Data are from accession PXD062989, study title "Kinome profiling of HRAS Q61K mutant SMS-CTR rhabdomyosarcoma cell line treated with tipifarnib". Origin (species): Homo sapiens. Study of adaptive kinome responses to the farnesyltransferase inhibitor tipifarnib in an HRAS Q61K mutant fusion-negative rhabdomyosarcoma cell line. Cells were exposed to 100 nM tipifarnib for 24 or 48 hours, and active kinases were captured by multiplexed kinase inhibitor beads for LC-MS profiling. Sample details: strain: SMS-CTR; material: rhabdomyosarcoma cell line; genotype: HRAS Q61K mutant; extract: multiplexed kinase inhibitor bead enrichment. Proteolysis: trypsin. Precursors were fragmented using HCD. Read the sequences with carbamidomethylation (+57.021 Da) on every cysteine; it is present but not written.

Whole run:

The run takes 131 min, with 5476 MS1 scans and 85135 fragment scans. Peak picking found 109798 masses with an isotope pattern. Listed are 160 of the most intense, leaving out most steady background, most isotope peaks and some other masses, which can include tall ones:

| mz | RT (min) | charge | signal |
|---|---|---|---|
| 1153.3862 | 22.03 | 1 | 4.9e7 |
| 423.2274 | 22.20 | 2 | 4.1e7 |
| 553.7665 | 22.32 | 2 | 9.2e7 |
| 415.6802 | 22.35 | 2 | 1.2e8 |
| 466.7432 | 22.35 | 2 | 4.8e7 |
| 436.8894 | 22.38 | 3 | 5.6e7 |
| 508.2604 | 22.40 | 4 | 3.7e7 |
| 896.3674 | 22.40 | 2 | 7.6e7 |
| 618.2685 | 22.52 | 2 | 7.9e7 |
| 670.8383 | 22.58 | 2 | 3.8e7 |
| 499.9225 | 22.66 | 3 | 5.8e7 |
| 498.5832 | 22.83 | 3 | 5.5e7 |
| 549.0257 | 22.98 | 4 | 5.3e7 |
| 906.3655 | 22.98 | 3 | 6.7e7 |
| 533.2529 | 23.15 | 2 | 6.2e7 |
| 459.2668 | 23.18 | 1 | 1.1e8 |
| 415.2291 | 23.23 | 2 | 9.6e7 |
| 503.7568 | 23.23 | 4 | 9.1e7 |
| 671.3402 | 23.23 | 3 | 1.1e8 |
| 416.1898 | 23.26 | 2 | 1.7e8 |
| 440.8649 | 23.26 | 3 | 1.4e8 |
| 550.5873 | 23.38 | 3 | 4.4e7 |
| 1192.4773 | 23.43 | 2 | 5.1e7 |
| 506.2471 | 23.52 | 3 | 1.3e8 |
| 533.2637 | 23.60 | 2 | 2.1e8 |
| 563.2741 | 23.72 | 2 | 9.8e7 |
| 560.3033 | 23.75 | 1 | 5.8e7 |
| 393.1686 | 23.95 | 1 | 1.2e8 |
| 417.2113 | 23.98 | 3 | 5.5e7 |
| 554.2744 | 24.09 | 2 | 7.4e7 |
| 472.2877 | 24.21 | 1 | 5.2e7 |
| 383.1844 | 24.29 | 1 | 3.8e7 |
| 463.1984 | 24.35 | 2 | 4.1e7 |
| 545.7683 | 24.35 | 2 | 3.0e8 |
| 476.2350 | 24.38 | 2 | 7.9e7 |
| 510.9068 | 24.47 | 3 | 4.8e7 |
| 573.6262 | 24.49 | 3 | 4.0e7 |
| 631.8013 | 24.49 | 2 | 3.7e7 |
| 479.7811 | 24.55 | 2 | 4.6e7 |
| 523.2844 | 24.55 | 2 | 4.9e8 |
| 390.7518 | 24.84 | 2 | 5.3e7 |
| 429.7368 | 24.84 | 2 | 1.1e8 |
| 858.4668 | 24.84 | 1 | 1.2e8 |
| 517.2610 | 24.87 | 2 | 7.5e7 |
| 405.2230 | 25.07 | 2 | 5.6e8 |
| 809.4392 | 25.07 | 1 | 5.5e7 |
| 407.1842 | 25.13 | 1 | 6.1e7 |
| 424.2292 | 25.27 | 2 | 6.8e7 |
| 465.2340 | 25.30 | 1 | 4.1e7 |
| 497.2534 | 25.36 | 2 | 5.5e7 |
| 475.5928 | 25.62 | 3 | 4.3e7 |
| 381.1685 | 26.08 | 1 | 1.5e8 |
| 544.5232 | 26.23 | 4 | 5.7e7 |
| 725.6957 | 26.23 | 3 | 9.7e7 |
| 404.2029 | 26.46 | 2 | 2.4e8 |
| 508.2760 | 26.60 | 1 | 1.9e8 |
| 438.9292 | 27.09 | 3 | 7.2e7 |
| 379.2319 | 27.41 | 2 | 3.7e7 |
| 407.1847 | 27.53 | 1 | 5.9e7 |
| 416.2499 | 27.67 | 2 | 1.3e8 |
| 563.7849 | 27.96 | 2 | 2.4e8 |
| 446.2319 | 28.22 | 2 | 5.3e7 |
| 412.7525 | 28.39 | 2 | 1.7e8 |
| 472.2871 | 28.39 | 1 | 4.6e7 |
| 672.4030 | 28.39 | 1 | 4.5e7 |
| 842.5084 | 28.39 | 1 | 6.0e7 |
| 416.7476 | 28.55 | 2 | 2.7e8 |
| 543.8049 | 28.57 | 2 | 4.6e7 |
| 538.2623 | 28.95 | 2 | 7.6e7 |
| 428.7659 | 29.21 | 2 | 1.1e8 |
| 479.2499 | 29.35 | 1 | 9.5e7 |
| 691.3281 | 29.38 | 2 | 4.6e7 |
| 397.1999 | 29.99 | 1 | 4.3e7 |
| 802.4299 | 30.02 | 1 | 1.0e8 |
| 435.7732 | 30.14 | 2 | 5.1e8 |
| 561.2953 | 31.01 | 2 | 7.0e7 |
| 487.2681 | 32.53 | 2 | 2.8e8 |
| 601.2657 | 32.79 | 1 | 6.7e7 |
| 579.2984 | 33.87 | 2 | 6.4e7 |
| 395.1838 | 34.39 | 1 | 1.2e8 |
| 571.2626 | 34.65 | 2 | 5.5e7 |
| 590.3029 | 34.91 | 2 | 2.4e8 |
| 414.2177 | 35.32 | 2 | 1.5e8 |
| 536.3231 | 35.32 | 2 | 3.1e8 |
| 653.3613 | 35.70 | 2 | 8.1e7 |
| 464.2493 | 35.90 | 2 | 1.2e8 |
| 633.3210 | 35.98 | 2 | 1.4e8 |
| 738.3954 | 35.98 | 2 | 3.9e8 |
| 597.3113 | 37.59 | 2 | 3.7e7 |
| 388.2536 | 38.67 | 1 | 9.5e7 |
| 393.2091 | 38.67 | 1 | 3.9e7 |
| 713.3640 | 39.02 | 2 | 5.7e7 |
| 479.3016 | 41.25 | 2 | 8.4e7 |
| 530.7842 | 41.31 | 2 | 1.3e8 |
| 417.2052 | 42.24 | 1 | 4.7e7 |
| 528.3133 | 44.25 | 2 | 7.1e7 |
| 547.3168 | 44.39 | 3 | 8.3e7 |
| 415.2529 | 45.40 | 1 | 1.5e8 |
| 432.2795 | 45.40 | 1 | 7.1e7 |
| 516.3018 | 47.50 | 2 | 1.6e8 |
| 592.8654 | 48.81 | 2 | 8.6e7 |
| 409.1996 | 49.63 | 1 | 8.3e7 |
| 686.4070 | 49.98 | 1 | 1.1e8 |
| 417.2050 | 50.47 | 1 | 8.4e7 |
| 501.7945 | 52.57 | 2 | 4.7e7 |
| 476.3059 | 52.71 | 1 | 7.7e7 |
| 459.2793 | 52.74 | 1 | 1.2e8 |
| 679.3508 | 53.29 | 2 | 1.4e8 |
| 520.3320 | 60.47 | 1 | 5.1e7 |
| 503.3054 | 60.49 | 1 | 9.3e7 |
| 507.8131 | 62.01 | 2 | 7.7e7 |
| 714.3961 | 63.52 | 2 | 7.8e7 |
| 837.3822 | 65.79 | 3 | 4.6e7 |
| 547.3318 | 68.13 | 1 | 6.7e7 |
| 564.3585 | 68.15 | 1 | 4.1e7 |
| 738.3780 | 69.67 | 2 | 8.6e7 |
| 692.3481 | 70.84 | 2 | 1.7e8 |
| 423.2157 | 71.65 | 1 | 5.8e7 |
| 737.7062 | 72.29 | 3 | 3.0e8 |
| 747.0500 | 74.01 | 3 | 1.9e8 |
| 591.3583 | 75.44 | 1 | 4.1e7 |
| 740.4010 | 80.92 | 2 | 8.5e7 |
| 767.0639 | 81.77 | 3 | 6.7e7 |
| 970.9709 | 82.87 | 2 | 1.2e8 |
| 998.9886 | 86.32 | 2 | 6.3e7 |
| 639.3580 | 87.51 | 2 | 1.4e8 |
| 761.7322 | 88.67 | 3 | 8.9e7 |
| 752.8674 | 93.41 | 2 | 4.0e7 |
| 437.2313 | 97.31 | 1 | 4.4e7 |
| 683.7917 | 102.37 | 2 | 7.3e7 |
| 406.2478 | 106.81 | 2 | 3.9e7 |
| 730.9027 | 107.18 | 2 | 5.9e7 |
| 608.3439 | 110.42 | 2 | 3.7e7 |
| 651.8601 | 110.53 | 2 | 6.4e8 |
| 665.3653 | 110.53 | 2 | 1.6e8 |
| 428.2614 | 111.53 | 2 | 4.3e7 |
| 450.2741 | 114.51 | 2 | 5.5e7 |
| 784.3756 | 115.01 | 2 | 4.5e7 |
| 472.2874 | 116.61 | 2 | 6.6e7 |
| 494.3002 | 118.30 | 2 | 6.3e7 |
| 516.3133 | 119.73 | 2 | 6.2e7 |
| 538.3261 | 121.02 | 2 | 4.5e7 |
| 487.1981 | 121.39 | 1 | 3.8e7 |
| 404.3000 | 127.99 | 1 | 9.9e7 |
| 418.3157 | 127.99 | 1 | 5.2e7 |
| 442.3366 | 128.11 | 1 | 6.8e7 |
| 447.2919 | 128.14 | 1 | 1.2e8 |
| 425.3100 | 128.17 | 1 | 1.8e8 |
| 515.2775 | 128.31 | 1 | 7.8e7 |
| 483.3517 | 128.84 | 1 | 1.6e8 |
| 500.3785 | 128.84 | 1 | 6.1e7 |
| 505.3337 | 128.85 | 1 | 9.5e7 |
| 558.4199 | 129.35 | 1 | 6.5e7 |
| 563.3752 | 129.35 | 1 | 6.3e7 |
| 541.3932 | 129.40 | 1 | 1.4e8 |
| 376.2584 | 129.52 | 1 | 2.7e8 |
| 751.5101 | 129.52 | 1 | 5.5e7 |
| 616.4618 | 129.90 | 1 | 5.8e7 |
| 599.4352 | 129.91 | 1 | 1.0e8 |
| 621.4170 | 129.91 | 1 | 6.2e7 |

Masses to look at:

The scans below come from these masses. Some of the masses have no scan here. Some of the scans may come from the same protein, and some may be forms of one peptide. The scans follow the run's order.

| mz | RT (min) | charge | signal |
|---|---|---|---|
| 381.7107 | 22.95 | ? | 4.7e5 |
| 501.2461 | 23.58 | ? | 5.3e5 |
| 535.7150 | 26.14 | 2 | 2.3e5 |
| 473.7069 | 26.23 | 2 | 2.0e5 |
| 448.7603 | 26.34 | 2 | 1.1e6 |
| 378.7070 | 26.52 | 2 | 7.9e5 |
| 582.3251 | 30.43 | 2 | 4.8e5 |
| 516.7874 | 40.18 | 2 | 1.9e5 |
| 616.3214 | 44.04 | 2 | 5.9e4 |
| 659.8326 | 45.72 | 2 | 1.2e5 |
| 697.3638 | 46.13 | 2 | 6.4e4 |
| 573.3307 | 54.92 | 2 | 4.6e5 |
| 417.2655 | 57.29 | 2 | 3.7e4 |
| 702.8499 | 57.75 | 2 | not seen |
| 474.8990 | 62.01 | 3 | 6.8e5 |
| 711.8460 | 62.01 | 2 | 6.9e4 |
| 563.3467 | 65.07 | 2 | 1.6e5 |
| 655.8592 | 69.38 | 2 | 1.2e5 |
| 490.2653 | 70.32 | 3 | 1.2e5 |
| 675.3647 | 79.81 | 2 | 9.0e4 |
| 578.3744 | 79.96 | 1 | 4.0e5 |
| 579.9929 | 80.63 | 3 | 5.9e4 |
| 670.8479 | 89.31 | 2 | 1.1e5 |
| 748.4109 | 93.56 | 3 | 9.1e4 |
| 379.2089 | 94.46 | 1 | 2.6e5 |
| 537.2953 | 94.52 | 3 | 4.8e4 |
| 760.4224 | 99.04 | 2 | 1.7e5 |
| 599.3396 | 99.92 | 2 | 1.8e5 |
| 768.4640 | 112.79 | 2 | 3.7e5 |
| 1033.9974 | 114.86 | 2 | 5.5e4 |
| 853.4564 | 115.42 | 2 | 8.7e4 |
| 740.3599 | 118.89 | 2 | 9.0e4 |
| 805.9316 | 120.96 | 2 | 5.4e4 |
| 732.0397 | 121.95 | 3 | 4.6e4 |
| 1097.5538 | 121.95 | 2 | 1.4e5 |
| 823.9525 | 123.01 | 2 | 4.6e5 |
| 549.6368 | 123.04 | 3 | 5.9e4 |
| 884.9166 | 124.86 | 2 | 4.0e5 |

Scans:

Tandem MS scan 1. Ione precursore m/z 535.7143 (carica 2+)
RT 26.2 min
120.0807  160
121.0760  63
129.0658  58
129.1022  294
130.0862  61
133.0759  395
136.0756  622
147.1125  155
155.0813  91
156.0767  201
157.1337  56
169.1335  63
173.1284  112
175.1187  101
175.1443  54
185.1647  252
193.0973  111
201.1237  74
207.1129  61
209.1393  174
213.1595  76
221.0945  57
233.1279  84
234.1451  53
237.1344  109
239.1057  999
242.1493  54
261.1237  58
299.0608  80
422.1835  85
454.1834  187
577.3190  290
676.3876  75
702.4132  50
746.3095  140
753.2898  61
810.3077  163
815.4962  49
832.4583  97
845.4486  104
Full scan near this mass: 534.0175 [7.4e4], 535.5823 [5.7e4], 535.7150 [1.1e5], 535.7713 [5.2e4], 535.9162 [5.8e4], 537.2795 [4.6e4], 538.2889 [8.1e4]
What each peak is: 120.0807 imm F, 136.0756 imm Y, 156.0767 y(1), 233.1279 a(2), 261.1237 b(2), 422.1835 y(8)-CH4SO++, 454.1834 y(8)++, 746.3095 y(7)-CH4SO, 753.2898 y(6), 810.3077 y(7)
ID: YPGSTFM(ox)DH
Estimated probability: 0.70
Alternatives: none of these (0.30)
Source protein: ATP-citrate synthase (ACLY, P53396), if the peptide is right

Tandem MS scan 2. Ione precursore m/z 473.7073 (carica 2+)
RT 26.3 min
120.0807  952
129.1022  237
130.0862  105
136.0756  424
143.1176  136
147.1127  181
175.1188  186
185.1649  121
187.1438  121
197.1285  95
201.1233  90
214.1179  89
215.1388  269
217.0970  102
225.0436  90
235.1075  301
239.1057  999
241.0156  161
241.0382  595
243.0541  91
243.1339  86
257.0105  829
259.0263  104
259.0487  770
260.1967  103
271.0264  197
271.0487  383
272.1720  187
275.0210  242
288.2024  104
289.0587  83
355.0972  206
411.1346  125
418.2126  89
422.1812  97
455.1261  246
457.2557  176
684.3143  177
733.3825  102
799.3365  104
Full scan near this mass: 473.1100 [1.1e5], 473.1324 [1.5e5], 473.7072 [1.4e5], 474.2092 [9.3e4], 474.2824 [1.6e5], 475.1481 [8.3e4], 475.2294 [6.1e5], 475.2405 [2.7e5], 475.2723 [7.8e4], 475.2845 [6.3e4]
What each peak is: 120.0807 imm F, 136.0756 imm Y, 175.1188 y(1), 235.1075 a(2), 422.1812 y(3), 684.3143 y(5), 799.3365 y(6)
ID: FDYVCSR
Estimated probability: 0.75
Alternatives: none of these (0.25)
Source protein: ATP-citrate synthase (ACLY, P53396), if the peptide is right

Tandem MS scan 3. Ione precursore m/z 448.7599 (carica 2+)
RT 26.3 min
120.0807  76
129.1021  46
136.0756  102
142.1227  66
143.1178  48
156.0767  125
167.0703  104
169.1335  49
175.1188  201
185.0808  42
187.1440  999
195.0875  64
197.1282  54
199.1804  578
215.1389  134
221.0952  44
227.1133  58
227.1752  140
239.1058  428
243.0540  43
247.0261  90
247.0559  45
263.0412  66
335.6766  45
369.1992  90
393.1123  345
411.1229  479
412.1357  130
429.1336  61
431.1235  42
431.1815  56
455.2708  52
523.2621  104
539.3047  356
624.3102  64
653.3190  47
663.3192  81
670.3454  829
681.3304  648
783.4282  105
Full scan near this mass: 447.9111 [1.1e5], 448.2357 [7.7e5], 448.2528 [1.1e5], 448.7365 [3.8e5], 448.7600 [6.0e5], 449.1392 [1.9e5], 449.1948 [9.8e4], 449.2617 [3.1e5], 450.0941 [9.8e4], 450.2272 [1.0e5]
What each peak is: 175.1188 y(1), 199.1804 a(2), 227.1752 b(2), 335.6766 y(6)++, 369.1992 y(3), 539.3047 y(5), 653.3190 y(6)-NH3, 670.3454 y(6), 783.4282 y(7)
ID: LIMGIGHR
Estimated probability: 0.99
Alternatives: none
Source protein: ATP-citrate synthase (ACLY, P53396)

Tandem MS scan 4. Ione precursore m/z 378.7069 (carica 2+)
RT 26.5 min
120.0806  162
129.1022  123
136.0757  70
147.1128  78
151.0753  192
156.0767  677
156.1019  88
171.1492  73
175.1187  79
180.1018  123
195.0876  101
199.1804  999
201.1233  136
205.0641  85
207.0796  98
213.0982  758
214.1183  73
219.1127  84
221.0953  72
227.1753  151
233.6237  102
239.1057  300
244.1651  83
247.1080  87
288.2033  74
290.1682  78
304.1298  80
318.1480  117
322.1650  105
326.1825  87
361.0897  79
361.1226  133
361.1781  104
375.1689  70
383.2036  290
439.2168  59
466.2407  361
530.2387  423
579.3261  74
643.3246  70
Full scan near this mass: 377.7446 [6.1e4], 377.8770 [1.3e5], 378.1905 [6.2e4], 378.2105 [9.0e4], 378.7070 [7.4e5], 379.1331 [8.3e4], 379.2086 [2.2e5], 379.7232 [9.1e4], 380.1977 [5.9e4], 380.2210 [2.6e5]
Against scan 3, the neutral mass is about 140.11 Da lighter. Shared peaks include scan 3's b(2). Moved by the same mass: that scan's y(6) to 530.2387 (y(5) here), y(7) to 643.3246 (y(6) here).
What each peak is: 156.0767 y(1), 195.0876 y(2)-H2O, 199.1804 a(2), 205.0641 int(M(ox)G), 213.0982 y(2), 227.1753 b(2), 290.1682 y(6)-CH4SO++, 318.1480 int(IM(ox)G), 322.1650 y(6)++, 326.1825 y(3), 375.1689 int(M(ox)GIG), 383.2036 y(4), 466.2407 y(5)-CH4SO, 530.2387 y(5), 579.3261 y(6)-CH4SO, 643.3246 y(6)
ID: LIM(ox)GIGH
Estimated probability: 0.99
Alternatives: none
Source protein: ATP-citrate synthase (ACLY, P53396)

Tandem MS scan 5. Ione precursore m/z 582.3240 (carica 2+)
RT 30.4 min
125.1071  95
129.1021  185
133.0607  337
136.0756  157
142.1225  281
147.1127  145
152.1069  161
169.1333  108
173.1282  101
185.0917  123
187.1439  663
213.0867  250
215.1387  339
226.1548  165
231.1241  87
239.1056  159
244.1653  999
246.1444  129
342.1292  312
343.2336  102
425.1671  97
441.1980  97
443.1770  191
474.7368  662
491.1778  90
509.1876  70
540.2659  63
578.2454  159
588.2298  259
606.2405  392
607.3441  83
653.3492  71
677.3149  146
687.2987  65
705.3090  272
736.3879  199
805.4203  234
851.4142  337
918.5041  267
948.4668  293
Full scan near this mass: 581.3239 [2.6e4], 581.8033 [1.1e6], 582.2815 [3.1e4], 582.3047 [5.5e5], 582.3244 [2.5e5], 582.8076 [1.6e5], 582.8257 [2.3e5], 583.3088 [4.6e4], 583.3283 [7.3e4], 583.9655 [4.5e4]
What each peak is: 133.0607 y(1), 246.1444 y(2), 805.4203 b(7), 918.5041 b(8)
ID: KHPEVDVLIN
Estimated probability: 0.65
Alternatives: none of these (0.35)
Source protein: ATP-citrate synthase (ACLY, P53396), if the peptide is right

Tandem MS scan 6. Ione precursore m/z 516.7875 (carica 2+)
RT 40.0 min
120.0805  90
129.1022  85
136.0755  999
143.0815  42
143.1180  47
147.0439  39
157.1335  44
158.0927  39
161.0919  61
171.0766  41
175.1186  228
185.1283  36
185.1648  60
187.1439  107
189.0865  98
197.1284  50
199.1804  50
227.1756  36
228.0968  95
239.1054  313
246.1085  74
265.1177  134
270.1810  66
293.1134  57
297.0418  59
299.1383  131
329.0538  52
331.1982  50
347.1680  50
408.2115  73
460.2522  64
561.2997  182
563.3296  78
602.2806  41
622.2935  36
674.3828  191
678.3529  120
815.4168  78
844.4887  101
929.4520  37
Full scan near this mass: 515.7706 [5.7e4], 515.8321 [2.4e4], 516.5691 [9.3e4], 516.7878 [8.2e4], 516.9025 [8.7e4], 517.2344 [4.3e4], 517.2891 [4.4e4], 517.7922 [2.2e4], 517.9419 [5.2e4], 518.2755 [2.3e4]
What each peak is: 158.0927 y(1)-NH3, 161.0919 a(2), 171.0766 b(2)-H2O, 175.1186 y(1), 189.0865 b(2), 228.0968 b(3)-H2O, 246.1085 b(3), 347.1680 y(3), 460.2522 y(4), 561.2997 y(5), 674.3828 y(6), 844.4887 y(8)
ID: TSGLLTIGDR
Estimated probability: 0.99
Alternatives: none
Source protein: ATP-citrate synthase (ACLY, P53396)

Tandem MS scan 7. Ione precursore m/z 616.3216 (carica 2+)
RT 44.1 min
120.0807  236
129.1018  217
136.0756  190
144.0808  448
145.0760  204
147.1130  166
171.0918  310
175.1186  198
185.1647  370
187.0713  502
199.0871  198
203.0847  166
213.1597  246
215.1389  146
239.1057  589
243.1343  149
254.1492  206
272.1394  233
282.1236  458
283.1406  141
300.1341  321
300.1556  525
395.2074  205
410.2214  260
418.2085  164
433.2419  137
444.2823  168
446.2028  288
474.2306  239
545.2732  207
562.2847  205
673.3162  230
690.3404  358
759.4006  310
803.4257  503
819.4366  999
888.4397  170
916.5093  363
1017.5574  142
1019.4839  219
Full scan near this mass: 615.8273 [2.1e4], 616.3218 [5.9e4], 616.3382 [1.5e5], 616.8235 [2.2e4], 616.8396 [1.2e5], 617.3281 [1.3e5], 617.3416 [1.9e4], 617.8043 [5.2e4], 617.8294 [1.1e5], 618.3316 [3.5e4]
What each peak is: 175.1186 y(1), 185.1647 a(2), 213.1597 b(2), 474.2306 y(4), 759.4006 y(7), 888.4397 y(8), 1019.4839 y(9)
ID: LVMESVVPSDR
Estimated probability: 0.99
Alternatives: none
Source protein: Fibroblast growth factor receptor 4 (FGFR4, P22455) (or a close relative)

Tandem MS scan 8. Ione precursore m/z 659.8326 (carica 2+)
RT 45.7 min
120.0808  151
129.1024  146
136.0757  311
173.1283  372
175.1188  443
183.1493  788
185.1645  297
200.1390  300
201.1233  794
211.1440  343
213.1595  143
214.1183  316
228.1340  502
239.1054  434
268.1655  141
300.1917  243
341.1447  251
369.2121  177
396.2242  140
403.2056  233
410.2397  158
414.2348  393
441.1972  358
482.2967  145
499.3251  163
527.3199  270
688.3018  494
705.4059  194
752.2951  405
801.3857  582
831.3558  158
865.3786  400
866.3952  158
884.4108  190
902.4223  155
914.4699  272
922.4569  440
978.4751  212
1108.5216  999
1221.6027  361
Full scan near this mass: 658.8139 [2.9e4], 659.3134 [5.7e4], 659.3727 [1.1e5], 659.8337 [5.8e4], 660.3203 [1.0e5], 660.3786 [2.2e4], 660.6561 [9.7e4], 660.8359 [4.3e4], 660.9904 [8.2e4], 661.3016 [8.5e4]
What each peak is: 120.0808 imm F, 175.1188 y(1), 183.1493 a(2), 211.1440 b(2), 268.1655 b(3), 705.4059 y(6), 922.4569 y(8), 1108.5216 y(10), 1221.6027 y(11)
ID: PLGEGCFGQVVR
Estimated probability: 0.99
Alternatives: none
Source protein: Fibroblast growth factor receptor 4 (FGFR4, P22455)

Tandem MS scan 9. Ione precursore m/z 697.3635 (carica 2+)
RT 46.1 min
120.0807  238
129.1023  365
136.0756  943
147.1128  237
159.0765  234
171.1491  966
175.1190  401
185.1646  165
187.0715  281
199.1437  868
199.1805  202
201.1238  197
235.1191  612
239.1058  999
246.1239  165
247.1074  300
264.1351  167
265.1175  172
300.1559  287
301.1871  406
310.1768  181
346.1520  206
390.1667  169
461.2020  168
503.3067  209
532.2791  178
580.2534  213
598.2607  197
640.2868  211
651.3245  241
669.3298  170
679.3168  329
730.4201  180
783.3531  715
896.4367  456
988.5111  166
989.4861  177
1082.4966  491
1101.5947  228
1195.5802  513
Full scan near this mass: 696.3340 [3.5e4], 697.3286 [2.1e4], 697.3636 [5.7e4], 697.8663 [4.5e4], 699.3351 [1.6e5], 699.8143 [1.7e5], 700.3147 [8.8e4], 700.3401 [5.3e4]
What each peak is: 129.1023 y(1)-H2O, 136.0756 imm Y, 147.1128 y(1), 171.1491 a(2), 199.1437 b(2), 300.1559 int(LGE), 310.1768 y(2), 783.3531 y(7), 896.4367 y(8), 1082.4966 y(10), 1195.5802 y(11)
ID: VVLGEIGGTEEYK
Estimated probability: 0.99
Alternatives: none
Source protein: ATP-citrate synthase (ACLY, P53396)

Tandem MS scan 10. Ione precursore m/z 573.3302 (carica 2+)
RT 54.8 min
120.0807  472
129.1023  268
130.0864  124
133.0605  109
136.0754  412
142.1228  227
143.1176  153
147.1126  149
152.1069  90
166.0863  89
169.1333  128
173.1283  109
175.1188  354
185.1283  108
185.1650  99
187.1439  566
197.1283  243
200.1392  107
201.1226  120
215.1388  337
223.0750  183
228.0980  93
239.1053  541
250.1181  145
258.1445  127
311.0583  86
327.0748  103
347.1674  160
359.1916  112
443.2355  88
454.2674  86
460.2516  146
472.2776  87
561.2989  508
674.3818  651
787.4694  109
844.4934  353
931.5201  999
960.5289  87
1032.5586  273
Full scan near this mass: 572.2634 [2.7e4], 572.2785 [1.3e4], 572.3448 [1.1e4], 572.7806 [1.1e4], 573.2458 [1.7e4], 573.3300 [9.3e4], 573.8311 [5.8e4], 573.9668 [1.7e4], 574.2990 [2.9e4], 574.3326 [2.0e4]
Compared with scan 6, the neutral mass is about 113.09 Da heavier. Recurring here: that scan's y(1), y(3), y(4), y(5), y(6) and y(8). Moved by the same mass: scan 6's b(3) to 359.1916 (b(4) here).
What each peak is: 175.1188 y(1), 187.1439 a(2), 197.1283 b(2)-H2O, 215.1388 b(2), 258.1445 int(SGL), 347.1674 y(3), 359.1916 b(4), 454.2674 b(5)-H2O, 460.2516 y(4), 472.2776 b(5), 561.2989 y(5), 674.3818 y(6), 787.4694 y(7), 844.4934 y(8), 931.5201 y(9), 1032.5586 y(10)
ID: LTSGLLTIGDR
Estimated probability: 0.99
Alternatives: none
Source protein: ATP-citrate synthase (ACLY, P53396)

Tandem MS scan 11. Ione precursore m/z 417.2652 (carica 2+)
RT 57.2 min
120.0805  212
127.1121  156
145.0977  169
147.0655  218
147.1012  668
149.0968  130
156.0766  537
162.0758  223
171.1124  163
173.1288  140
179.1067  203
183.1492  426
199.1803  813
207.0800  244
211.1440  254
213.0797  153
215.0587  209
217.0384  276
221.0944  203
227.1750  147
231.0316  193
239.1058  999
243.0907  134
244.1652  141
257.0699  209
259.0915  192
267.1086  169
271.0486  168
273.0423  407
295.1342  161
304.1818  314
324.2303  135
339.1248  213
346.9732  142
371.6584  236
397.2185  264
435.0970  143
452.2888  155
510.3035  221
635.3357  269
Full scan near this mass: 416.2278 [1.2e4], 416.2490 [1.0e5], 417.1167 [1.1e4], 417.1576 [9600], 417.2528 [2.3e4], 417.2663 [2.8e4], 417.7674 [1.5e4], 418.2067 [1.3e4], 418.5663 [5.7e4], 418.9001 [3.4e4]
What each peak is: 156.0766 y(1), 199.1803 a(2), 227.1750 b(2), 267.1086 y(2)-NH3, 304.1818 y(5)++, 324.2303 b(3), 397.2185 y(3), 452.2888 int(PILQ), 510.3035 y(4)
ID: LIPILQH
Estimated probability: 0.45
Alternatives: IIPILQH (0.45)
These differ only by I and L, which have the same mass.
Source protein: Integrator complex subunit 7 (INTS7, Q9NVH2) (or a close relative)

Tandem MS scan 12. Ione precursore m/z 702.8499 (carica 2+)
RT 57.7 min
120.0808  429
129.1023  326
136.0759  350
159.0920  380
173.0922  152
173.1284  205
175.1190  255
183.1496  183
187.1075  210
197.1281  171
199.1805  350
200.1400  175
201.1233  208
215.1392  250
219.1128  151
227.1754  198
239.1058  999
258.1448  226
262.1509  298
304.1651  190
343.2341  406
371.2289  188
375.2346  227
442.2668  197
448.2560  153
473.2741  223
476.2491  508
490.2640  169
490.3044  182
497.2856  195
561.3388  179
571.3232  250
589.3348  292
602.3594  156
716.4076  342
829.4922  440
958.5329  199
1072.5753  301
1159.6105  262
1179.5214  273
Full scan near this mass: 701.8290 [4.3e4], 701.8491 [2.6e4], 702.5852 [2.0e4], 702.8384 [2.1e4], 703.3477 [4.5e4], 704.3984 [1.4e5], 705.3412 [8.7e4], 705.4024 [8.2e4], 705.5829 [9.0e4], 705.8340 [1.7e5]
What each peak is: 175.1190 y(1), 262.1509 y(2), 375.2346 y(3), 602.3594 y(5), 716.4076 y(6), 829.4922 y(7), 958.5329 y(8), 1072.5753 y(9), 1159.6105 y(10)
ID: GGMSNELNNIISR
Estimated probability: 0.99
Alternatives: none
Source protein: ATP-citrate synthase (ACLY, P53396)

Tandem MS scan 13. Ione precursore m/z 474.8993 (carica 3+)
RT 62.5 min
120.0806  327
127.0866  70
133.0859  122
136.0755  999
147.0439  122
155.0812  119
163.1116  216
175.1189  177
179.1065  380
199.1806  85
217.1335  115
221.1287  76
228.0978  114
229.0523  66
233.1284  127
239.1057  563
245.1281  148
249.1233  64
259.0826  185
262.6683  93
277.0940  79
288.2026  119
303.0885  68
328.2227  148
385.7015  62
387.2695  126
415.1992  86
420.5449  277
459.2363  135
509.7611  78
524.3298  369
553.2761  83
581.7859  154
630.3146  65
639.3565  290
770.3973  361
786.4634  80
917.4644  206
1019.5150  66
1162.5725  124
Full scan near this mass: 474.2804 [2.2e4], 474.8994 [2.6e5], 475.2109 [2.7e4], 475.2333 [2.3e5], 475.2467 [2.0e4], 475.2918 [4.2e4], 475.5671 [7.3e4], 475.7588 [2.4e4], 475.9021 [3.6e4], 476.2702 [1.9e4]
What each peak is: 120.0806 imm F, 127.0866 int(PG-CO), 136.0755 imm Y, 155.0812 int(PG), 175.1189 y(1), 221.1287 int(TF-CO), 233.1284 a(2), 249.1233 int(TF), 262.6683 y(4)++, 288.2026 y(2), 385.7015 y(6)++, 387.2695 y(3), 420.5449 y(11)+++, 459.2363 y(7)++, 509.7611 y(8)++, 524.3298 y(4), 553.2761 y(9)++, 581.7859 y(10)++, 630.3146 y(11)++, 639.3565 y(5), 770.3973 y(6), 917.4644 y(7), 1162.5725 y(10)
ID: YPGSTFMDHVLR
Estimated probability: 0.99
Alternatives: none
Source protein: ATP-citrate synthase (ACLY, P53396)

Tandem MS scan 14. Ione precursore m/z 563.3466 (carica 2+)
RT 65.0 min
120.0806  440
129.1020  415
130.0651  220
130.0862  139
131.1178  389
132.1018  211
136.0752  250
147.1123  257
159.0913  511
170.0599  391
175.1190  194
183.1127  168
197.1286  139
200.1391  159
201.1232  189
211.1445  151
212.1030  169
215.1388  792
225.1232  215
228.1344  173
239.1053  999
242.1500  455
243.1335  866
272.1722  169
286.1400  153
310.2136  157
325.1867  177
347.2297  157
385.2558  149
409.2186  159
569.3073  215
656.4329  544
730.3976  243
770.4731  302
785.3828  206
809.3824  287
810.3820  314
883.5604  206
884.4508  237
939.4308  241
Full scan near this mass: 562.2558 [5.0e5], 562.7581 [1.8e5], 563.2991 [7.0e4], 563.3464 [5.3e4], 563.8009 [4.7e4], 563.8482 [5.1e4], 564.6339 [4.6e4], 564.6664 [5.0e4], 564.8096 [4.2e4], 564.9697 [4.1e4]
What each peak is: 129.1020 y(1)-H2O, 130.0862 y(1)-NH3, 147.1123 y(1), 215.1388 a(2), 225.1232 b(2)-H2O, 243.1335 b(2), 310.2136 int(PLV), 325.1867 int(INP), 347.2297 y(3), 656.4329 y(6), 770.4731 y(7), 883.5604 y(8)
ID: LEINPLVVTK
Estimated probability: 0.99
Alternatives: none
Source protein: ATP-citrate synthase (ACLY, P53396)

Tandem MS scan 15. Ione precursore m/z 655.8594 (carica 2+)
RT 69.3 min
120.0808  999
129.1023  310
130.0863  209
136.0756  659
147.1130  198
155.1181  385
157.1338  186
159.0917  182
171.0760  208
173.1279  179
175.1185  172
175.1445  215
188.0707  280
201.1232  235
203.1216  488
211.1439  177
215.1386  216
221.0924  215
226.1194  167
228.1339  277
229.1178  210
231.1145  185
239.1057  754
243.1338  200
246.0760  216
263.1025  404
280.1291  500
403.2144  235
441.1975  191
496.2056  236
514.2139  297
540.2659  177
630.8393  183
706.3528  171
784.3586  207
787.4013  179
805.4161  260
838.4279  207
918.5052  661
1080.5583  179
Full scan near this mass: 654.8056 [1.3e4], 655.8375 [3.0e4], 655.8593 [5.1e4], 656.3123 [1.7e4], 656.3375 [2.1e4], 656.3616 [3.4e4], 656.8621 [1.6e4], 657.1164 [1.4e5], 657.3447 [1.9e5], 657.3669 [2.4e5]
What each peak is: 120.0808 imm F, 263.1025 y(2)-NH3, 280.1291 y(2), 403.2144 b(7)++, 441.1975 int(PEVD), 540.2659 int(PEVDV), 706.3528 b(6), 805.4161 b(7), 918.5052 b(8)
ID: KHPEVDVLINF
Estimated probability: 0.80
Alternatives: none of these (0.20)
Source protein: ATP-citrate synthase (ACLY, P53396), if the peptide is right

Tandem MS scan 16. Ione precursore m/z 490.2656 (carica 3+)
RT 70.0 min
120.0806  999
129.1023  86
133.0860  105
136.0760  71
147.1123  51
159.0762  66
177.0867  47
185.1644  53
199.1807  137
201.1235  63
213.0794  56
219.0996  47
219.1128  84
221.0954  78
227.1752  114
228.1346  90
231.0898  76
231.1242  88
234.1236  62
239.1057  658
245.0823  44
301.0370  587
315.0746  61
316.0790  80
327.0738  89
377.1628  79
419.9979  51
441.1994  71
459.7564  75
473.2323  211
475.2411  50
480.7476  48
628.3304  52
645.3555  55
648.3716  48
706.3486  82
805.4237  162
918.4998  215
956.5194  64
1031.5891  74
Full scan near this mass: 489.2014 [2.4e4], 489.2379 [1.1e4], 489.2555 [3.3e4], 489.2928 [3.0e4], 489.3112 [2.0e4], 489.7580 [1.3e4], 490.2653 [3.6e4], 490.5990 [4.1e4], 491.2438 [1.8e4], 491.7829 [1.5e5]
What each peak is: 120.0806 imm F, 159.0762 y(2)-H2O, 177.0867 y(2), 441.1994 int(PEVD), 459.7564 b(8)++, 706.3486 b(6), 805.4237 b(7), 918.4998 b(8), 1031.5891 b(9)
ID: KHPEVDVLINFAS
Estimated probability: 0.80
Alternatives: none of these (0.20)
Source protein: ATP-citrate synthase (ACLY, P53396), if the peptide is right

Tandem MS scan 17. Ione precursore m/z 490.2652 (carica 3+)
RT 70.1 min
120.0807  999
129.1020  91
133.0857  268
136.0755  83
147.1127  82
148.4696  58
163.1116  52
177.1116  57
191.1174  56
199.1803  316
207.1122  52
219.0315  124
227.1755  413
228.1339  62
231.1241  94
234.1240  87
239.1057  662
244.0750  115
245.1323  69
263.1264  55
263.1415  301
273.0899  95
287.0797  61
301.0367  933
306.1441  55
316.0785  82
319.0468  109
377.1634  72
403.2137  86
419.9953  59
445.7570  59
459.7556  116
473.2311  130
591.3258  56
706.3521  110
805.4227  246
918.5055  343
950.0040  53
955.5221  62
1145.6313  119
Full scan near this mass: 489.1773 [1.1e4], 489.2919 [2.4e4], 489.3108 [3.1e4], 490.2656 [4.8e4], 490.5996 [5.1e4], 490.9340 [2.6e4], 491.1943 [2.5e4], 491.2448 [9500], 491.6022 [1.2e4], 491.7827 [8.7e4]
What each peak is: 120.0807 imm F, 306.1441 y(3)-H2O, 403.2137 b(7)++, 459.7556 b(8)++, 591.3258 b(5), 706.3521 b(6), 805.4227 b(7), 918.5055 b(8), 1145.6313 b(10)
ID: KHPEVDVLINFAS
Estimated probability: 0.75
Alternatives: none of these (0.25)
Source protein: ATP-citrate synthase (ACLY, P53396), if the peptide is right

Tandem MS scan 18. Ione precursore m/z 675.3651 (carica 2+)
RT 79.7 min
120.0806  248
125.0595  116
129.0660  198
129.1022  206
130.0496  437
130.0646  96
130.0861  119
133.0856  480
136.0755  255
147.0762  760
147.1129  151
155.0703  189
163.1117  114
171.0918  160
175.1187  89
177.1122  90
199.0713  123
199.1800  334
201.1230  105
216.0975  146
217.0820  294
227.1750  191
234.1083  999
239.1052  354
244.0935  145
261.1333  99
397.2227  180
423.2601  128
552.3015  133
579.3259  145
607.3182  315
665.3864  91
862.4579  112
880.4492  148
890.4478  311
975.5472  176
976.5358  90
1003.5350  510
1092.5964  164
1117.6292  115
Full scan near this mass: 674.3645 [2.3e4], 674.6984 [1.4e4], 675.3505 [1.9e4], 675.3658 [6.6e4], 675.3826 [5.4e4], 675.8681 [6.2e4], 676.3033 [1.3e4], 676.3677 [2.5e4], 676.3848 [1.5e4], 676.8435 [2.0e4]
What each peak is: 129.0660 y(1)-H2O, 130.0496 y(1)-NH3, 147.0762 y(1), 199.1800 a(2), 201.1230 int(LS), 216.0975 y(2)-H2O, 217.0820 y(2)-NH3, 227.1750 b(2), 234.1083 y(2), 244.0935 int(QD), 397.2227 int(PWL), 579.3259 a(5), 607.3182 b(5), 862.4579 y(7)-H2O, 890.4478 b(7), 1003.5350 b(8)
ID: LLQDHPWLLSQ
Estimated probability: 0.99
Alternatives: none
Source protein: ATP-citrate synthase (ACLY, P53396)

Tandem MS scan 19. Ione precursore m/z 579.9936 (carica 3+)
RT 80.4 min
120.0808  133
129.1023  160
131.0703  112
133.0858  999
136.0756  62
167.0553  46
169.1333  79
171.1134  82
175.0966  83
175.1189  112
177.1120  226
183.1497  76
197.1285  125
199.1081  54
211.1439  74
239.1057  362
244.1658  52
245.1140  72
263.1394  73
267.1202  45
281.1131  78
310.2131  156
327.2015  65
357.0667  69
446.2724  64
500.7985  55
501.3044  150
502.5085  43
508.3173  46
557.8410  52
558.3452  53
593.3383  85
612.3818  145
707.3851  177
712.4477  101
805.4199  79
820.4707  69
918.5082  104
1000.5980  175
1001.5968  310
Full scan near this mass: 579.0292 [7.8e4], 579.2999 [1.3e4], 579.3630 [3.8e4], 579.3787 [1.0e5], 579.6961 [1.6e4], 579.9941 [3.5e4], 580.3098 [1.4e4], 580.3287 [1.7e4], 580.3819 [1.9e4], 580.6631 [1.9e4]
What each peak is: 120.0808 imm F, 175.1189 y(1), 446.2724 y(4), 593.3383 y(5), 707.3851 y(6), 805.4199 b(7), 820.4707 y(7), 918.5082 b(8)
ID: KHPEVDVLINFASLR
Estimated probability: 0.90
Alternatives: none
Source protein: ATP-citrate synthase (ACLY, P53396)

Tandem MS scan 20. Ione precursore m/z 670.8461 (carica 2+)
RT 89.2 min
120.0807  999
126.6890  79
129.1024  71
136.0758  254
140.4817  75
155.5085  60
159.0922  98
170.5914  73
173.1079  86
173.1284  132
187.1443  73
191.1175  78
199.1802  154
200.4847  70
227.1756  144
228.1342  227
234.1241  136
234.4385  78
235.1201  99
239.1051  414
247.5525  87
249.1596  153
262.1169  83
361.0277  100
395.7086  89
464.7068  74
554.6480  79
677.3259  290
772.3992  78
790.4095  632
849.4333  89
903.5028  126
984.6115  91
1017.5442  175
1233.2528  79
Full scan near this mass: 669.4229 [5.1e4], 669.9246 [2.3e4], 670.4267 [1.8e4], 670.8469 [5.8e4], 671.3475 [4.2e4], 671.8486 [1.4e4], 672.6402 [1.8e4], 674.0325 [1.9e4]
What each peak is: 120.0807 imm F, 199.1802 int(LI-CO), 227.1756 int(LI), 228.1342 int(IN), 234.1241 int(NF-CO), 235.1201 b(2), 262.1169 int(NF), 395.7086 b(7)++, 677.3259 b(6), 772.3992 b(7)-H2O, 790.4095 b(7), 903.5028 b(8), 1017.5442 b(9)
ID: HPEVDVLINFAS
Estimated probability: 0.75
Alternatives: none of these (0.25)
Source protein: ATP-citrate synthase (ACLY, P53396), if the peptide is right

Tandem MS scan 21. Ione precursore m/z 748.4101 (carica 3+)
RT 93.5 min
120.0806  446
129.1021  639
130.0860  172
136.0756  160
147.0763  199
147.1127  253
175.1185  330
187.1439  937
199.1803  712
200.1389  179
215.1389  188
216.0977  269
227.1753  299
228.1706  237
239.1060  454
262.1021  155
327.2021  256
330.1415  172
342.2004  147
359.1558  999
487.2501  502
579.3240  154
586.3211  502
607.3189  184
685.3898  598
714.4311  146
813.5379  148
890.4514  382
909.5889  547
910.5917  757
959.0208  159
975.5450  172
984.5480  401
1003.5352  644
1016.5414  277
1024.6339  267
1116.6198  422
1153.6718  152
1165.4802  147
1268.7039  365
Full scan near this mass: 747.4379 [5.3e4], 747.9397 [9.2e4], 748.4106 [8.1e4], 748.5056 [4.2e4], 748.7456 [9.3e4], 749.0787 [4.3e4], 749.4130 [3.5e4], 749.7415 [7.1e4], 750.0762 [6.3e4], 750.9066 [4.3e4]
Compared with scan 18, the neutral mass is about 893.49 Da heavier. The peaks in common include scan 18's b(2), b(5), b(7), b(8) and y(1).
What each peak is: 147.0763 y(1), 199.1803 a(2), 227.1753 b(2), 262.1021 y(2), 327.2021 int(NLV), 330.1415 int(SQN), 359.1558 y(3), 487.2501 y(4), 579.3240 a(5), 586.3211 y(5), 607.3189 b(5), 685.3898 y(6), 890.4514 b(7), 975.5450 a(8), 1003.5352 b(8), 1116.6198 b(9)
ID: LLQDHPWLLSQNLVVKPDQ
Estimated probability: 0.99
Alternatives: none
Source protein: ATP-citrate synthase (ACLY, P53396)

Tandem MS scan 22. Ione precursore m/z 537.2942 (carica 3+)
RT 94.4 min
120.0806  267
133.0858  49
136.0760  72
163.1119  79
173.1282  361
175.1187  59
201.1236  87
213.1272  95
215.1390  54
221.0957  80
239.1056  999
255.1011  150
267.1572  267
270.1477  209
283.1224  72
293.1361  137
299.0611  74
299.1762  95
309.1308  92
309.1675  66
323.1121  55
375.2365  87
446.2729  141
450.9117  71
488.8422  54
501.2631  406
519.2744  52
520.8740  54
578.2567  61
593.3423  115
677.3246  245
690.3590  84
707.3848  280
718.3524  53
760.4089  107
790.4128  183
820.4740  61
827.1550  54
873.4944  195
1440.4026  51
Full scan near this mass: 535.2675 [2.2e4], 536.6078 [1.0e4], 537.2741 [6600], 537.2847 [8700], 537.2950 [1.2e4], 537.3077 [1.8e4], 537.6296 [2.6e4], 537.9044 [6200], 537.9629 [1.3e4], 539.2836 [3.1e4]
Against scan 19, this peptide measures about 128.10 Da lighter. Shared peaks include scan 19's y(1), y(4), y(5), y(6) and y(7). Moved by the same mass: scan 19's b(7) to 677.3246 (b(6) here), b(8) to 790.4128 (b(7) here).
What each peak is: 120.0806 imm F, 175.1187 y(1), 375.2365 y(3), 446.2729 y(4), 578.2567 b(5), 593.3423 y(5), 677.3246 b(6), 690.3590 y(6)-NH3, 707.3848 y(6), 790.4128 b(7), 820.4740 y(7)
ID: HPEVDVLINFASLR
Estimated probability: 0.99
Alternatives: none
Source protein: ATP-citrate synthase (ACLY, P53396)

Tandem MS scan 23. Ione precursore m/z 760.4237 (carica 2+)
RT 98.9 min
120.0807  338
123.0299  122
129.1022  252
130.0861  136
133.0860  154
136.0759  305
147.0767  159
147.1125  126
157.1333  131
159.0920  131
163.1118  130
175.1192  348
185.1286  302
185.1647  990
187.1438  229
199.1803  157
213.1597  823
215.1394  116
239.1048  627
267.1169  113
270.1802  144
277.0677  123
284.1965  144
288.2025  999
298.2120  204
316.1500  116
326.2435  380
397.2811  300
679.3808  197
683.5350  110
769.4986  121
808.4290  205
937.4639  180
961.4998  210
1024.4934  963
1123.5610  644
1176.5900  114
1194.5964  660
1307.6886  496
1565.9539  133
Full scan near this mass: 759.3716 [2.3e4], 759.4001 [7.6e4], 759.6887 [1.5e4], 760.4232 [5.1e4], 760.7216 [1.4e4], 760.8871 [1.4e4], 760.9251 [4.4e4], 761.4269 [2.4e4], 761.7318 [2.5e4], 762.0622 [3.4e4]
What each peak is: 136.0759 imm Y, 157.1333 int(LA-CO), 175.1192 y(1), 185.1286 int(LA), 185.1647 a(2), 213.1597 b(2), 284.1965 int(LAV), 288.2025 y(2), 298.2120 int(LLA), 316.1500 int(VSE), 326.2435 b(3), 397.2811 b(4), 679.3808 y(5), 808.4290 y(6), 937.4639 y(7), 1024.4934 y(8), 1123.5610 y(9), 1176.5900 y(10)-H2O, 1194.5964 y(10), 1307.6886 y(11)
ID: VLLAVSEEYLDLR
Estimated probability: 0.99
Alternatives: none
Source protein: Fibroblast growth factor receptor 4 (FGFR4, P22455)

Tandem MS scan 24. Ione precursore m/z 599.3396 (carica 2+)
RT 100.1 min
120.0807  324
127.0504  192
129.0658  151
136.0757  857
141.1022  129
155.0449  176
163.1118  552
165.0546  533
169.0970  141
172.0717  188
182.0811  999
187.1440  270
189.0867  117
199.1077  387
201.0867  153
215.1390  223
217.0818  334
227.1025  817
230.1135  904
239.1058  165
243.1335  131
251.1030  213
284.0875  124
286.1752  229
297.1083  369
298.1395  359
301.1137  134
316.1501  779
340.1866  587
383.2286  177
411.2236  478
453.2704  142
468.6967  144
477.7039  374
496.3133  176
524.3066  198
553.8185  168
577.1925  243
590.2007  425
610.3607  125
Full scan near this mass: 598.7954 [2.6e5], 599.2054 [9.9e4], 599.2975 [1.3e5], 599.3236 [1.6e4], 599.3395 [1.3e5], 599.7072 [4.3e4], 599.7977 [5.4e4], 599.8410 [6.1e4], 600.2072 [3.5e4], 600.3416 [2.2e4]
What each peak is: 187.1440 a(2), 201.0867 y(2)-H2O, 215.1390 b(2), 286.1752 b(3), 298.1395 y(3)-H2O, 316.1501 y(3), 411.2236 y(4)-H2O
ID: TIAIIAEGIPEA
Estimated probability: 0.30
Alternatives: none of these (0.70)
Source protein: ATP-citrate synthase (ACLY, P53396), if the peptide is right

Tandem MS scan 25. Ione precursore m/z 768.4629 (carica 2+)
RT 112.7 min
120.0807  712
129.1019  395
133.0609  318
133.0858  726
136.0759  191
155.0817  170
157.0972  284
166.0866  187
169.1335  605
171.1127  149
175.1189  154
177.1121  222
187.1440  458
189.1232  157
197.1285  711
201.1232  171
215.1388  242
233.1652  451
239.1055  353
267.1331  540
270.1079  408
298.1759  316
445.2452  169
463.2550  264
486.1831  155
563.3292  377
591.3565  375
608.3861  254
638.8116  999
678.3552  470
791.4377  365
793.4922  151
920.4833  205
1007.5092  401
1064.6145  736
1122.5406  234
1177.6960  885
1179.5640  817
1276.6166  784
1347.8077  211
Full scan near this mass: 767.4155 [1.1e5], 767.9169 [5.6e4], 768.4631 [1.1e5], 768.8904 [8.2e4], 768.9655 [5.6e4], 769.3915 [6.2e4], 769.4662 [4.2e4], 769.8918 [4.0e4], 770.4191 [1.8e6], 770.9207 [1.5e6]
What each peak is: 171.1127 y(2)-H2O, 189.1232 y(2), 793.4922 b(7), 1064.6145 b(10), 1177.6960 b(11), 1347.8077 b(13)
ID: KPNLILNVDGLIGVA
Estimated probability: 0.80
Alternatives: none of these (0.20)
Source protein: ATP-citrate synthase (ACLY, P53396), if the peptide is right

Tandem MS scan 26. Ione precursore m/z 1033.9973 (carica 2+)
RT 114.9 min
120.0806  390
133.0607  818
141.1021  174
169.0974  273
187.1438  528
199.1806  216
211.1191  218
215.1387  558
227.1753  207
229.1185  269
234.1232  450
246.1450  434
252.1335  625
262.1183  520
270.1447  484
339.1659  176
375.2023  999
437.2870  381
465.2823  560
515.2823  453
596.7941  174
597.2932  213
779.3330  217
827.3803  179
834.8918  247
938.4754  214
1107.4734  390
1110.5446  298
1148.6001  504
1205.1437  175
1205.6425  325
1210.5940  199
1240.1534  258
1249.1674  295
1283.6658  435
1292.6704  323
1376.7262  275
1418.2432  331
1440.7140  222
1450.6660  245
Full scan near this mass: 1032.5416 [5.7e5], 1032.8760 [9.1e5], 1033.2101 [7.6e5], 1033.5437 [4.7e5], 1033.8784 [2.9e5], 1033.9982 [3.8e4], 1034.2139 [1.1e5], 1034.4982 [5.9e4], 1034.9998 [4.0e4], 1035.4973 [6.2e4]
What each peak is: 120.0806 imm F, 234.1232 a(2), 262.1183 b(2), 375.2023 b(3), 1107.4734 y(9), 1450.6660 y(12)
ID: NFLIEPFVPHSQAEEFY
Estimated probability: 0.65
Alternatives: none of these (0.35)
Source protein: ATP-citrate synthase (ACLY, P53396), if the peptide is right

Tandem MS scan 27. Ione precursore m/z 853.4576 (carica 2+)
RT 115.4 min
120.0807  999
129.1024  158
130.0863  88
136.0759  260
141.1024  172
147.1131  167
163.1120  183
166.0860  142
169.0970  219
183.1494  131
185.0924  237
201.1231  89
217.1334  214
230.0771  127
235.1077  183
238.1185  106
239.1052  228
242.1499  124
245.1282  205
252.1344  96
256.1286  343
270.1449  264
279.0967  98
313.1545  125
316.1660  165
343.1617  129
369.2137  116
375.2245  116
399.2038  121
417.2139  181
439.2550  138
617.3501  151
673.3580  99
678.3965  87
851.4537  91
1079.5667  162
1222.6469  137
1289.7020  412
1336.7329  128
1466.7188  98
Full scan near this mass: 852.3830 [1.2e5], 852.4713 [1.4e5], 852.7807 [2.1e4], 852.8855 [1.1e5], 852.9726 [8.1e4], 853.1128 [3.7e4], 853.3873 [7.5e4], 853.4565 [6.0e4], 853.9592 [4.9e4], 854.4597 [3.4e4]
What each peak is: 120.0807 imm F, 129.1024 y(1)-H2O, 130.0863 y(1)-NH3, 136.0759 imm Y, 141.1024 int(PA-CO), 147.1131 y(1), 169.0970 int(PA), 217.1334 a(2), 235.1077 int(YA), 245.1282 b(2), 252.1344 int(PAT-H2O), 270.1449 int(PAT), 279.0967 int(DY), 316.1660 b(3), 375.2245 y(3), 399.2038 b(4)-H2O, 417.2139 b(4), 439.2550 int(PLLD), 617.3501 y(5), 673.3580 int(PLLDYA), 851.4537 y(7), 1079.5667 y(9), 1289.7020 y(11)
ID: FPATPLLDYALEVEK
Estimated probability: 0.99
Alternatives: none
Source protein: ATP-citrate synthase (ACLY, P53396)

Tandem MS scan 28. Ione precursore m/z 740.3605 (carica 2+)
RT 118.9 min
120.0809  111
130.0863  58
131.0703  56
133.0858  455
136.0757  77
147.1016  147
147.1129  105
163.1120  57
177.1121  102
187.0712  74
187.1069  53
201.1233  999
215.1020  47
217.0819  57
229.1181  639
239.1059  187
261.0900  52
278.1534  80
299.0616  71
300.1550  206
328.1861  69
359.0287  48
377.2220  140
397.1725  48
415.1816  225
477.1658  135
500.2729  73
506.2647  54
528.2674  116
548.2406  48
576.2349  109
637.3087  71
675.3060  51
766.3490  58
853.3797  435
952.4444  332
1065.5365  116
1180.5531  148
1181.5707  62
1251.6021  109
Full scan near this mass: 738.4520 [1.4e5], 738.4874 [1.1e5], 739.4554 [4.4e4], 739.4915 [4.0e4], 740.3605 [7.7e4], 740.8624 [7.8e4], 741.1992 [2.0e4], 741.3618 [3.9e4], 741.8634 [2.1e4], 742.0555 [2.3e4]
What each peak is: 130.0863 y(1)-NH3, 147.1129 y(1), 187.0712 int(AD), 187.1069 int(VS), 201.1233 a(2), 217.0819 int(SE), 229.1181 b(2), 261.0900 int(EM), 278.1534 y(2), 300.1550 b(3), 328.1861 int(DLV), 377.2220 y(3), 397.1725 b(4)-H2O, 415.1816 b(4), 477.1658 int(SEME), 500.2729 a(5), 506.2647 y(4), 528.2674 b(5), 637.3087 y(5), 766.3490 y(6), 853.3797 y(7), 952.4444 y(8), 1065.5365 y(9), 1180.5531 y(10), 1251.6021 y(11)
ID: DLADLVSEMEVMK
Estimated probability: 0.99
Alternatives: none
Source protein: Fibroblast growth factor receptor 4 (FGFR4, P22455)

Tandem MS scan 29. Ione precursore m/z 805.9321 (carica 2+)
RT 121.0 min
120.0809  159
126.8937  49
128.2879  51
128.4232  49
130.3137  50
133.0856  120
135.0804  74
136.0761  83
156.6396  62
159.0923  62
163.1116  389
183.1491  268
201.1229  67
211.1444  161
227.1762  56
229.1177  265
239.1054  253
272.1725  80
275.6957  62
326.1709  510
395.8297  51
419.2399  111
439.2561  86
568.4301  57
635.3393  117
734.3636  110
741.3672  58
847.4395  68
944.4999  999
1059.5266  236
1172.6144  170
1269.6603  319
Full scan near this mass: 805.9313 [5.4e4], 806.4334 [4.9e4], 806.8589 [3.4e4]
What each peak is: 120.0809 imm F, 159.0923 imm W, 183.1491 int(LP-CO), 201.1229 a(2), 211.1444 int(LP), 229.1177 b(2), 272.1725 y(2), 326.1709 int(DLP), 419.2399 y(3), 439.2561 b(4), 635.3393 y(10)++, 734.3636 y(5), 847.4395 y(6), 944.4999 y(7), 1059.5266 y(8), 1172.6144 y(9), 1269.6603 y(10)
ID: LDLPLDPLWEFPR
Estimated probability: 0.99
Alternatives: none
Source protein: Fibroblast growth factor receptor 4 (FGFR4, P22455)

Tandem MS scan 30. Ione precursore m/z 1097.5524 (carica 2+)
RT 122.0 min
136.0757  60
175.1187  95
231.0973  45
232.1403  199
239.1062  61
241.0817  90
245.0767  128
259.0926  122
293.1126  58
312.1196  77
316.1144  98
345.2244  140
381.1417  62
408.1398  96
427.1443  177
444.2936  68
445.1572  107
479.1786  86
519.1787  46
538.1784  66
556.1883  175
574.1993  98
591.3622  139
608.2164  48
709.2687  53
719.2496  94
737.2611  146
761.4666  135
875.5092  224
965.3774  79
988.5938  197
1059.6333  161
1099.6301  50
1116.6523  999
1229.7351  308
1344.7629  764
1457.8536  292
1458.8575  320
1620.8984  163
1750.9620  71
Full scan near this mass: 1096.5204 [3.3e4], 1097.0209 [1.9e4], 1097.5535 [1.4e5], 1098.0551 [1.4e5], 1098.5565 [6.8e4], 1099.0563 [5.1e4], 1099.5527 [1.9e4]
What each peak is: 136.0757 imm Y, 175.1187 y(1), 231.0973 a(2), 232.1403 y(2), 241.0817 b(2)-H2O, 245.0767 int(DE), 259.0926 b(2), 293.1126 int(EY), 312.1196 b(3)-H2O, 316.1144 int(EAD), 345.2244 y(3), 408.1398 int(DEY), 427.1443 b(4)-H2O, 444.2936 y(4), 445.1572 b(4), 479.1786 int(ADEY), 556.1883 b(5)-H2O, 574.1993 b(5), 591.3622 y(5), 709.2687 a(6), 719.2496 b(6)-H2O, 737.2611 b(6), 761.4666 y(7), 875.5092 y(8), 965.3774 b(8), 988.5938 y(9), 1059.6333 y(10), 1099.6301 y(11)-NH3, 1116.6523 y(11), 1229.7351 y(12), 1344.7629 y(13), 1457.8536 y(14), 1458.8575 y(14) isotope, 1620.8984 y(15)
ID: EEADEYIDIGALNGIFVLGR
Estimated probability: 0.99
Alternatives: none
Source protein: ATP-citrate synthase (ACLY, P53396)

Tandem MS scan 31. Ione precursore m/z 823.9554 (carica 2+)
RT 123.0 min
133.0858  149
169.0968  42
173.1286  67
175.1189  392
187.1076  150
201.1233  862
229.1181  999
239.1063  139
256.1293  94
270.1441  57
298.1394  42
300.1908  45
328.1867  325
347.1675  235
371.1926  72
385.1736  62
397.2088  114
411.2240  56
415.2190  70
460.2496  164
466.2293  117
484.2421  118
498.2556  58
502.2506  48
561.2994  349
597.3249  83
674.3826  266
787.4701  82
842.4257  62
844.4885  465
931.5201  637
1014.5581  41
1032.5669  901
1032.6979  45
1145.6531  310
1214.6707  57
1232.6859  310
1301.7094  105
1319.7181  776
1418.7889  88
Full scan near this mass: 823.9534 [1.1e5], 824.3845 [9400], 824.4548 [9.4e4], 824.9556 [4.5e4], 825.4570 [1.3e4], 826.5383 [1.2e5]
Compared with scan 10, the neutral mass is about 501.25 Da heavier. Recurring here: that scan's y(3), y(4), y(5), y(6), y(7), y(8), y(9) and y(10).
What each peak is: 169.0968 int(VS-H2O), 175.1189 y(1), 187.1076 int(VS), 201.1233 a(2), 229.1181 b(2), 300.1908 a(3), 328.1867 b(3), 347.1675 y(3), 397.2088 b(4)-H2O, 415.2190 b(4), 460.2496 y(4), 484.2421 b(5)-H2O, 502.2506 b(5), 561.2994 y(5), 597.3249 b(6)-H2O, 674.3826 y(6), 787.4701 y(7), 842.4257 b(9)-H2O, 844.4885 y(8), 931.5201 y(9), 1014.5581 y(10)-H2O, 1032.5669 y(10), 1145.6531 y(11), 1214.6707 y(12)-H2O, 1232.6859 y(12), 1301.7094 y(13)-H2O, 1319.7181 y(13), 1418.7889 y(14)
ID: DLVSSLTSGLLTIGDR
Estimated probability: 0.99
Alternatives: none
Source protein: ATP-citrate synthase (ACLY, P53396)

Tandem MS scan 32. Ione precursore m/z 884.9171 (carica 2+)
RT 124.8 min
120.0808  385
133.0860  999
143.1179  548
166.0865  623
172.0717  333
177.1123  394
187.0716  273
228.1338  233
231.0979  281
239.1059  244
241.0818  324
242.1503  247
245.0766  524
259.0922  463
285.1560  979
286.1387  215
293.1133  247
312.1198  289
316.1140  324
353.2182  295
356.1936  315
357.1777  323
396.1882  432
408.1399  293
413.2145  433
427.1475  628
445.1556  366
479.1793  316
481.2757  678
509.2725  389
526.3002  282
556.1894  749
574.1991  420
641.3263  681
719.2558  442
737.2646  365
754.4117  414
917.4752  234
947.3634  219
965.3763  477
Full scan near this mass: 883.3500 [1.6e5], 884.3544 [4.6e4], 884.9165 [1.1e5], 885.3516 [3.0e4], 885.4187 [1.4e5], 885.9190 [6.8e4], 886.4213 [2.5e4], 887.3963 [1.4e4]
Relative to scan 30, this peptide measures about 425.27 Da lighter. The peaks in common include scan 30's b(2), b(4), b(5), b(6) and b(8). Shifted by that mass: scan 30's y(5) to 166.0865 (y(1) here).
What each peak is: 120.0808 imm F, 166.0865 y(1), 231.0979 a(2), 241.0818 b(2)-H2O, 242.1503 int(IGA), 259.0922 b(2), 285.1560 int(LNG), 286.1387 int(DIG), 312.1198 b(3)-H2O, 316.1140 int(EAD), 356.1936 int(GALN), 357.1777 int(DIGA), 408.1399 int(DEY), 427.1475 b(4)-H2O, 445.1556 b(4), 479.1793 int(ADEY), 556.1894 b(5)-H2O, 574.1991 b(5), 719.2558 b(6)-H2O, 737.2646 b(6), 947.3634 b(8)-H2O, 965.3763 b(8)
ID: EEADEYIDIGALNGIF
Estimated probability: 0.90
Alternatives: none
Source protein: ATP-citrate synthase (ACLY, P53396)

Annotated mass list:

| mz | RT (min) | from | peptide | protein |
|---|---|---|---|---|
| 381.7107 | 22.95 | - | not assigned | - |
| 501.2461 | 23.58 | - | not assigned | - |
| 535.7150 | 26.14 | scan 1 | YPGSTFM(ox)DH (uncertain) | ACLY, if the peptide is right |
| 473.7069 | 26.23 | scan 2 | FDYVCSR (uncertain) | ACLY, if the peptide is right |
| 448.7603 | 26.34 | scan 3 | LIMGIGHR | ACLY |
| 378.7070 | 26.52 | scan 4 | LIM(ox)GIGH | ACLY |
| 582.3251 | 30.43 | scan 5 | KHPEVDVLIN (uncertain) | ACLY, if the peptide is right |
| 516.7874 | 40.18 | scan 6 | TSGLLTIGDR | ACLY |
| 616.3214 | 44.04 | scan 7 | LVMESVVPSDR | FGFR4 (or a close relative) |
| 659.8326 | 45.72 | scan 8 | PLGEGCFGQVVR | FGFR4 |
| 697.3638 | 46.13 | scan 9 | VVLGEIGGTEEYK | ACLY |
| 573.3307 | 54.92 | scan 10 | LTSGLLTIGDR | ACLY |
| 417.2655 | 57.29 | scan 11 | LIPILQH (I or L uncertain) | INTS7 (or a close relative) |
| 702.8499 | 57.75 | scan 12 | GGMSNELNNIISR | ACLY |
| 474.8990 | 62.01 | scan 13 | YPGSTFMDHVLR | ACLY |
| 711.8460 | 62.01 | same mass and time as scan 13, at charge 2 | YPGSTFMDHVLR | ACLY |
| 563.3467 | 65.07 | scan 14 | LEINPLVVTK | ACLY |
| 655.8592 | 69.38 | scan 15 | KHPEVDVLINF (uncertain) | ACLY, if the peptide is right |
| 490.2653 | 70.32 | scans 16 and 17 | KHPEVDVLINFAS (uncertain) | ACLY, if the peptide is right |
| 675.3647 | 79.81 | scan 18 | LLQDHPWLLSQ | ACLY |
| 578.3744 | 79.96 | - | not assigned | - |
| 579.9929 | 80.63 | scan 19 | KHPEVDVLINFASLR | ACLY |
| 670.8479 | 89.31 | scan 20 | HPEVDVLINFAS (uncertain) | ACLY, if the peptide is right |
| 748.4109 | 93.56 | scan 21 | LLQDHPWLLSQNLVVKPDQ | ACLY |
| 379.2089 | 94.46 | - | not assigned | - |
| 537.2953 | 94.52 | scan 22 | HPEVDVLINFASLR | ACLY |
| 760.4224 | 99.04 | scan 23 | VLLAVSEEYLDLR | FGFR4 |
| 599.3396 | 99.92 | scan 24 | TIAIIAEGIPEA (only a guess) | ACLY, if the peptide is right |
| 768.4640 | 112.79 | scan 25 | KPNLILNVDGLIGVA (uncertain) | ACLY, if the peptide is right |
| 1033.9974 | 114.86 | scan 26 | NFLIEPFVPHSQAEEFY (uncertain) | ACLY, if the peptide is right |
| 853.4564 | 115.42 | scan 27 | FPATPLLDYALEVEK | ACLY |
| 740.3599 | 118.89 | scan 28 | DLADLVSEMEVMK | FGFR4 |
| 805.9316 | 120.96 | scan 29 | LDLPLDPLWEFPR | FGFR4 |
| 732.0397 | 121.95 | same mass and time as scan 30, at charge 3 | EEADEYIDIGALNGIFVLGR | ACLY |
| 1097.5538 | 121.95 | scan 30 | EEADEYIDIGALNGIFVLGR | ACLY |
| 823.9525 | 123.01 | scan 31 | DLVSSLTSGLLTIGDR | ACLY |
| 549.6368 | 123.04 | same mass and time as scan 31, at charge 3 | DLVSSLTSGLLTIGDR | ACLY |
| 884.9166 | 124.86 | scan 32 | EEADEYIDIGALNGIF | ACLY |

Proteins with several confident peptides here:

- Scans 3, 4, 6, 9, 10, 12, 13, 14, 18, 19, 21, 22, 27, 30, 31 and 32: 16 peptides of ATP-citrate synthase (ACLY, P53396). These scans cover residues 43-61, 200-209, 562-576, 664-676, 692-703, 714-726, 919-934, 969-976, 998-1012 and 1046-1065 of its 1101 residues. Scans 1, 2, 5, 15, 16, 17, 20, 24, 25 and 26 may belong here too.
- Scans 7, 8, 23, 28 and 29: 5 peptides of Fibroblast growth factor receptor 4 (FGFR4, P22455). These scans cover residues 209-219, 452-464, 472-483, 513-525 and 746-758 of its 802 residues. 1 of the peptides could also come from a close relative.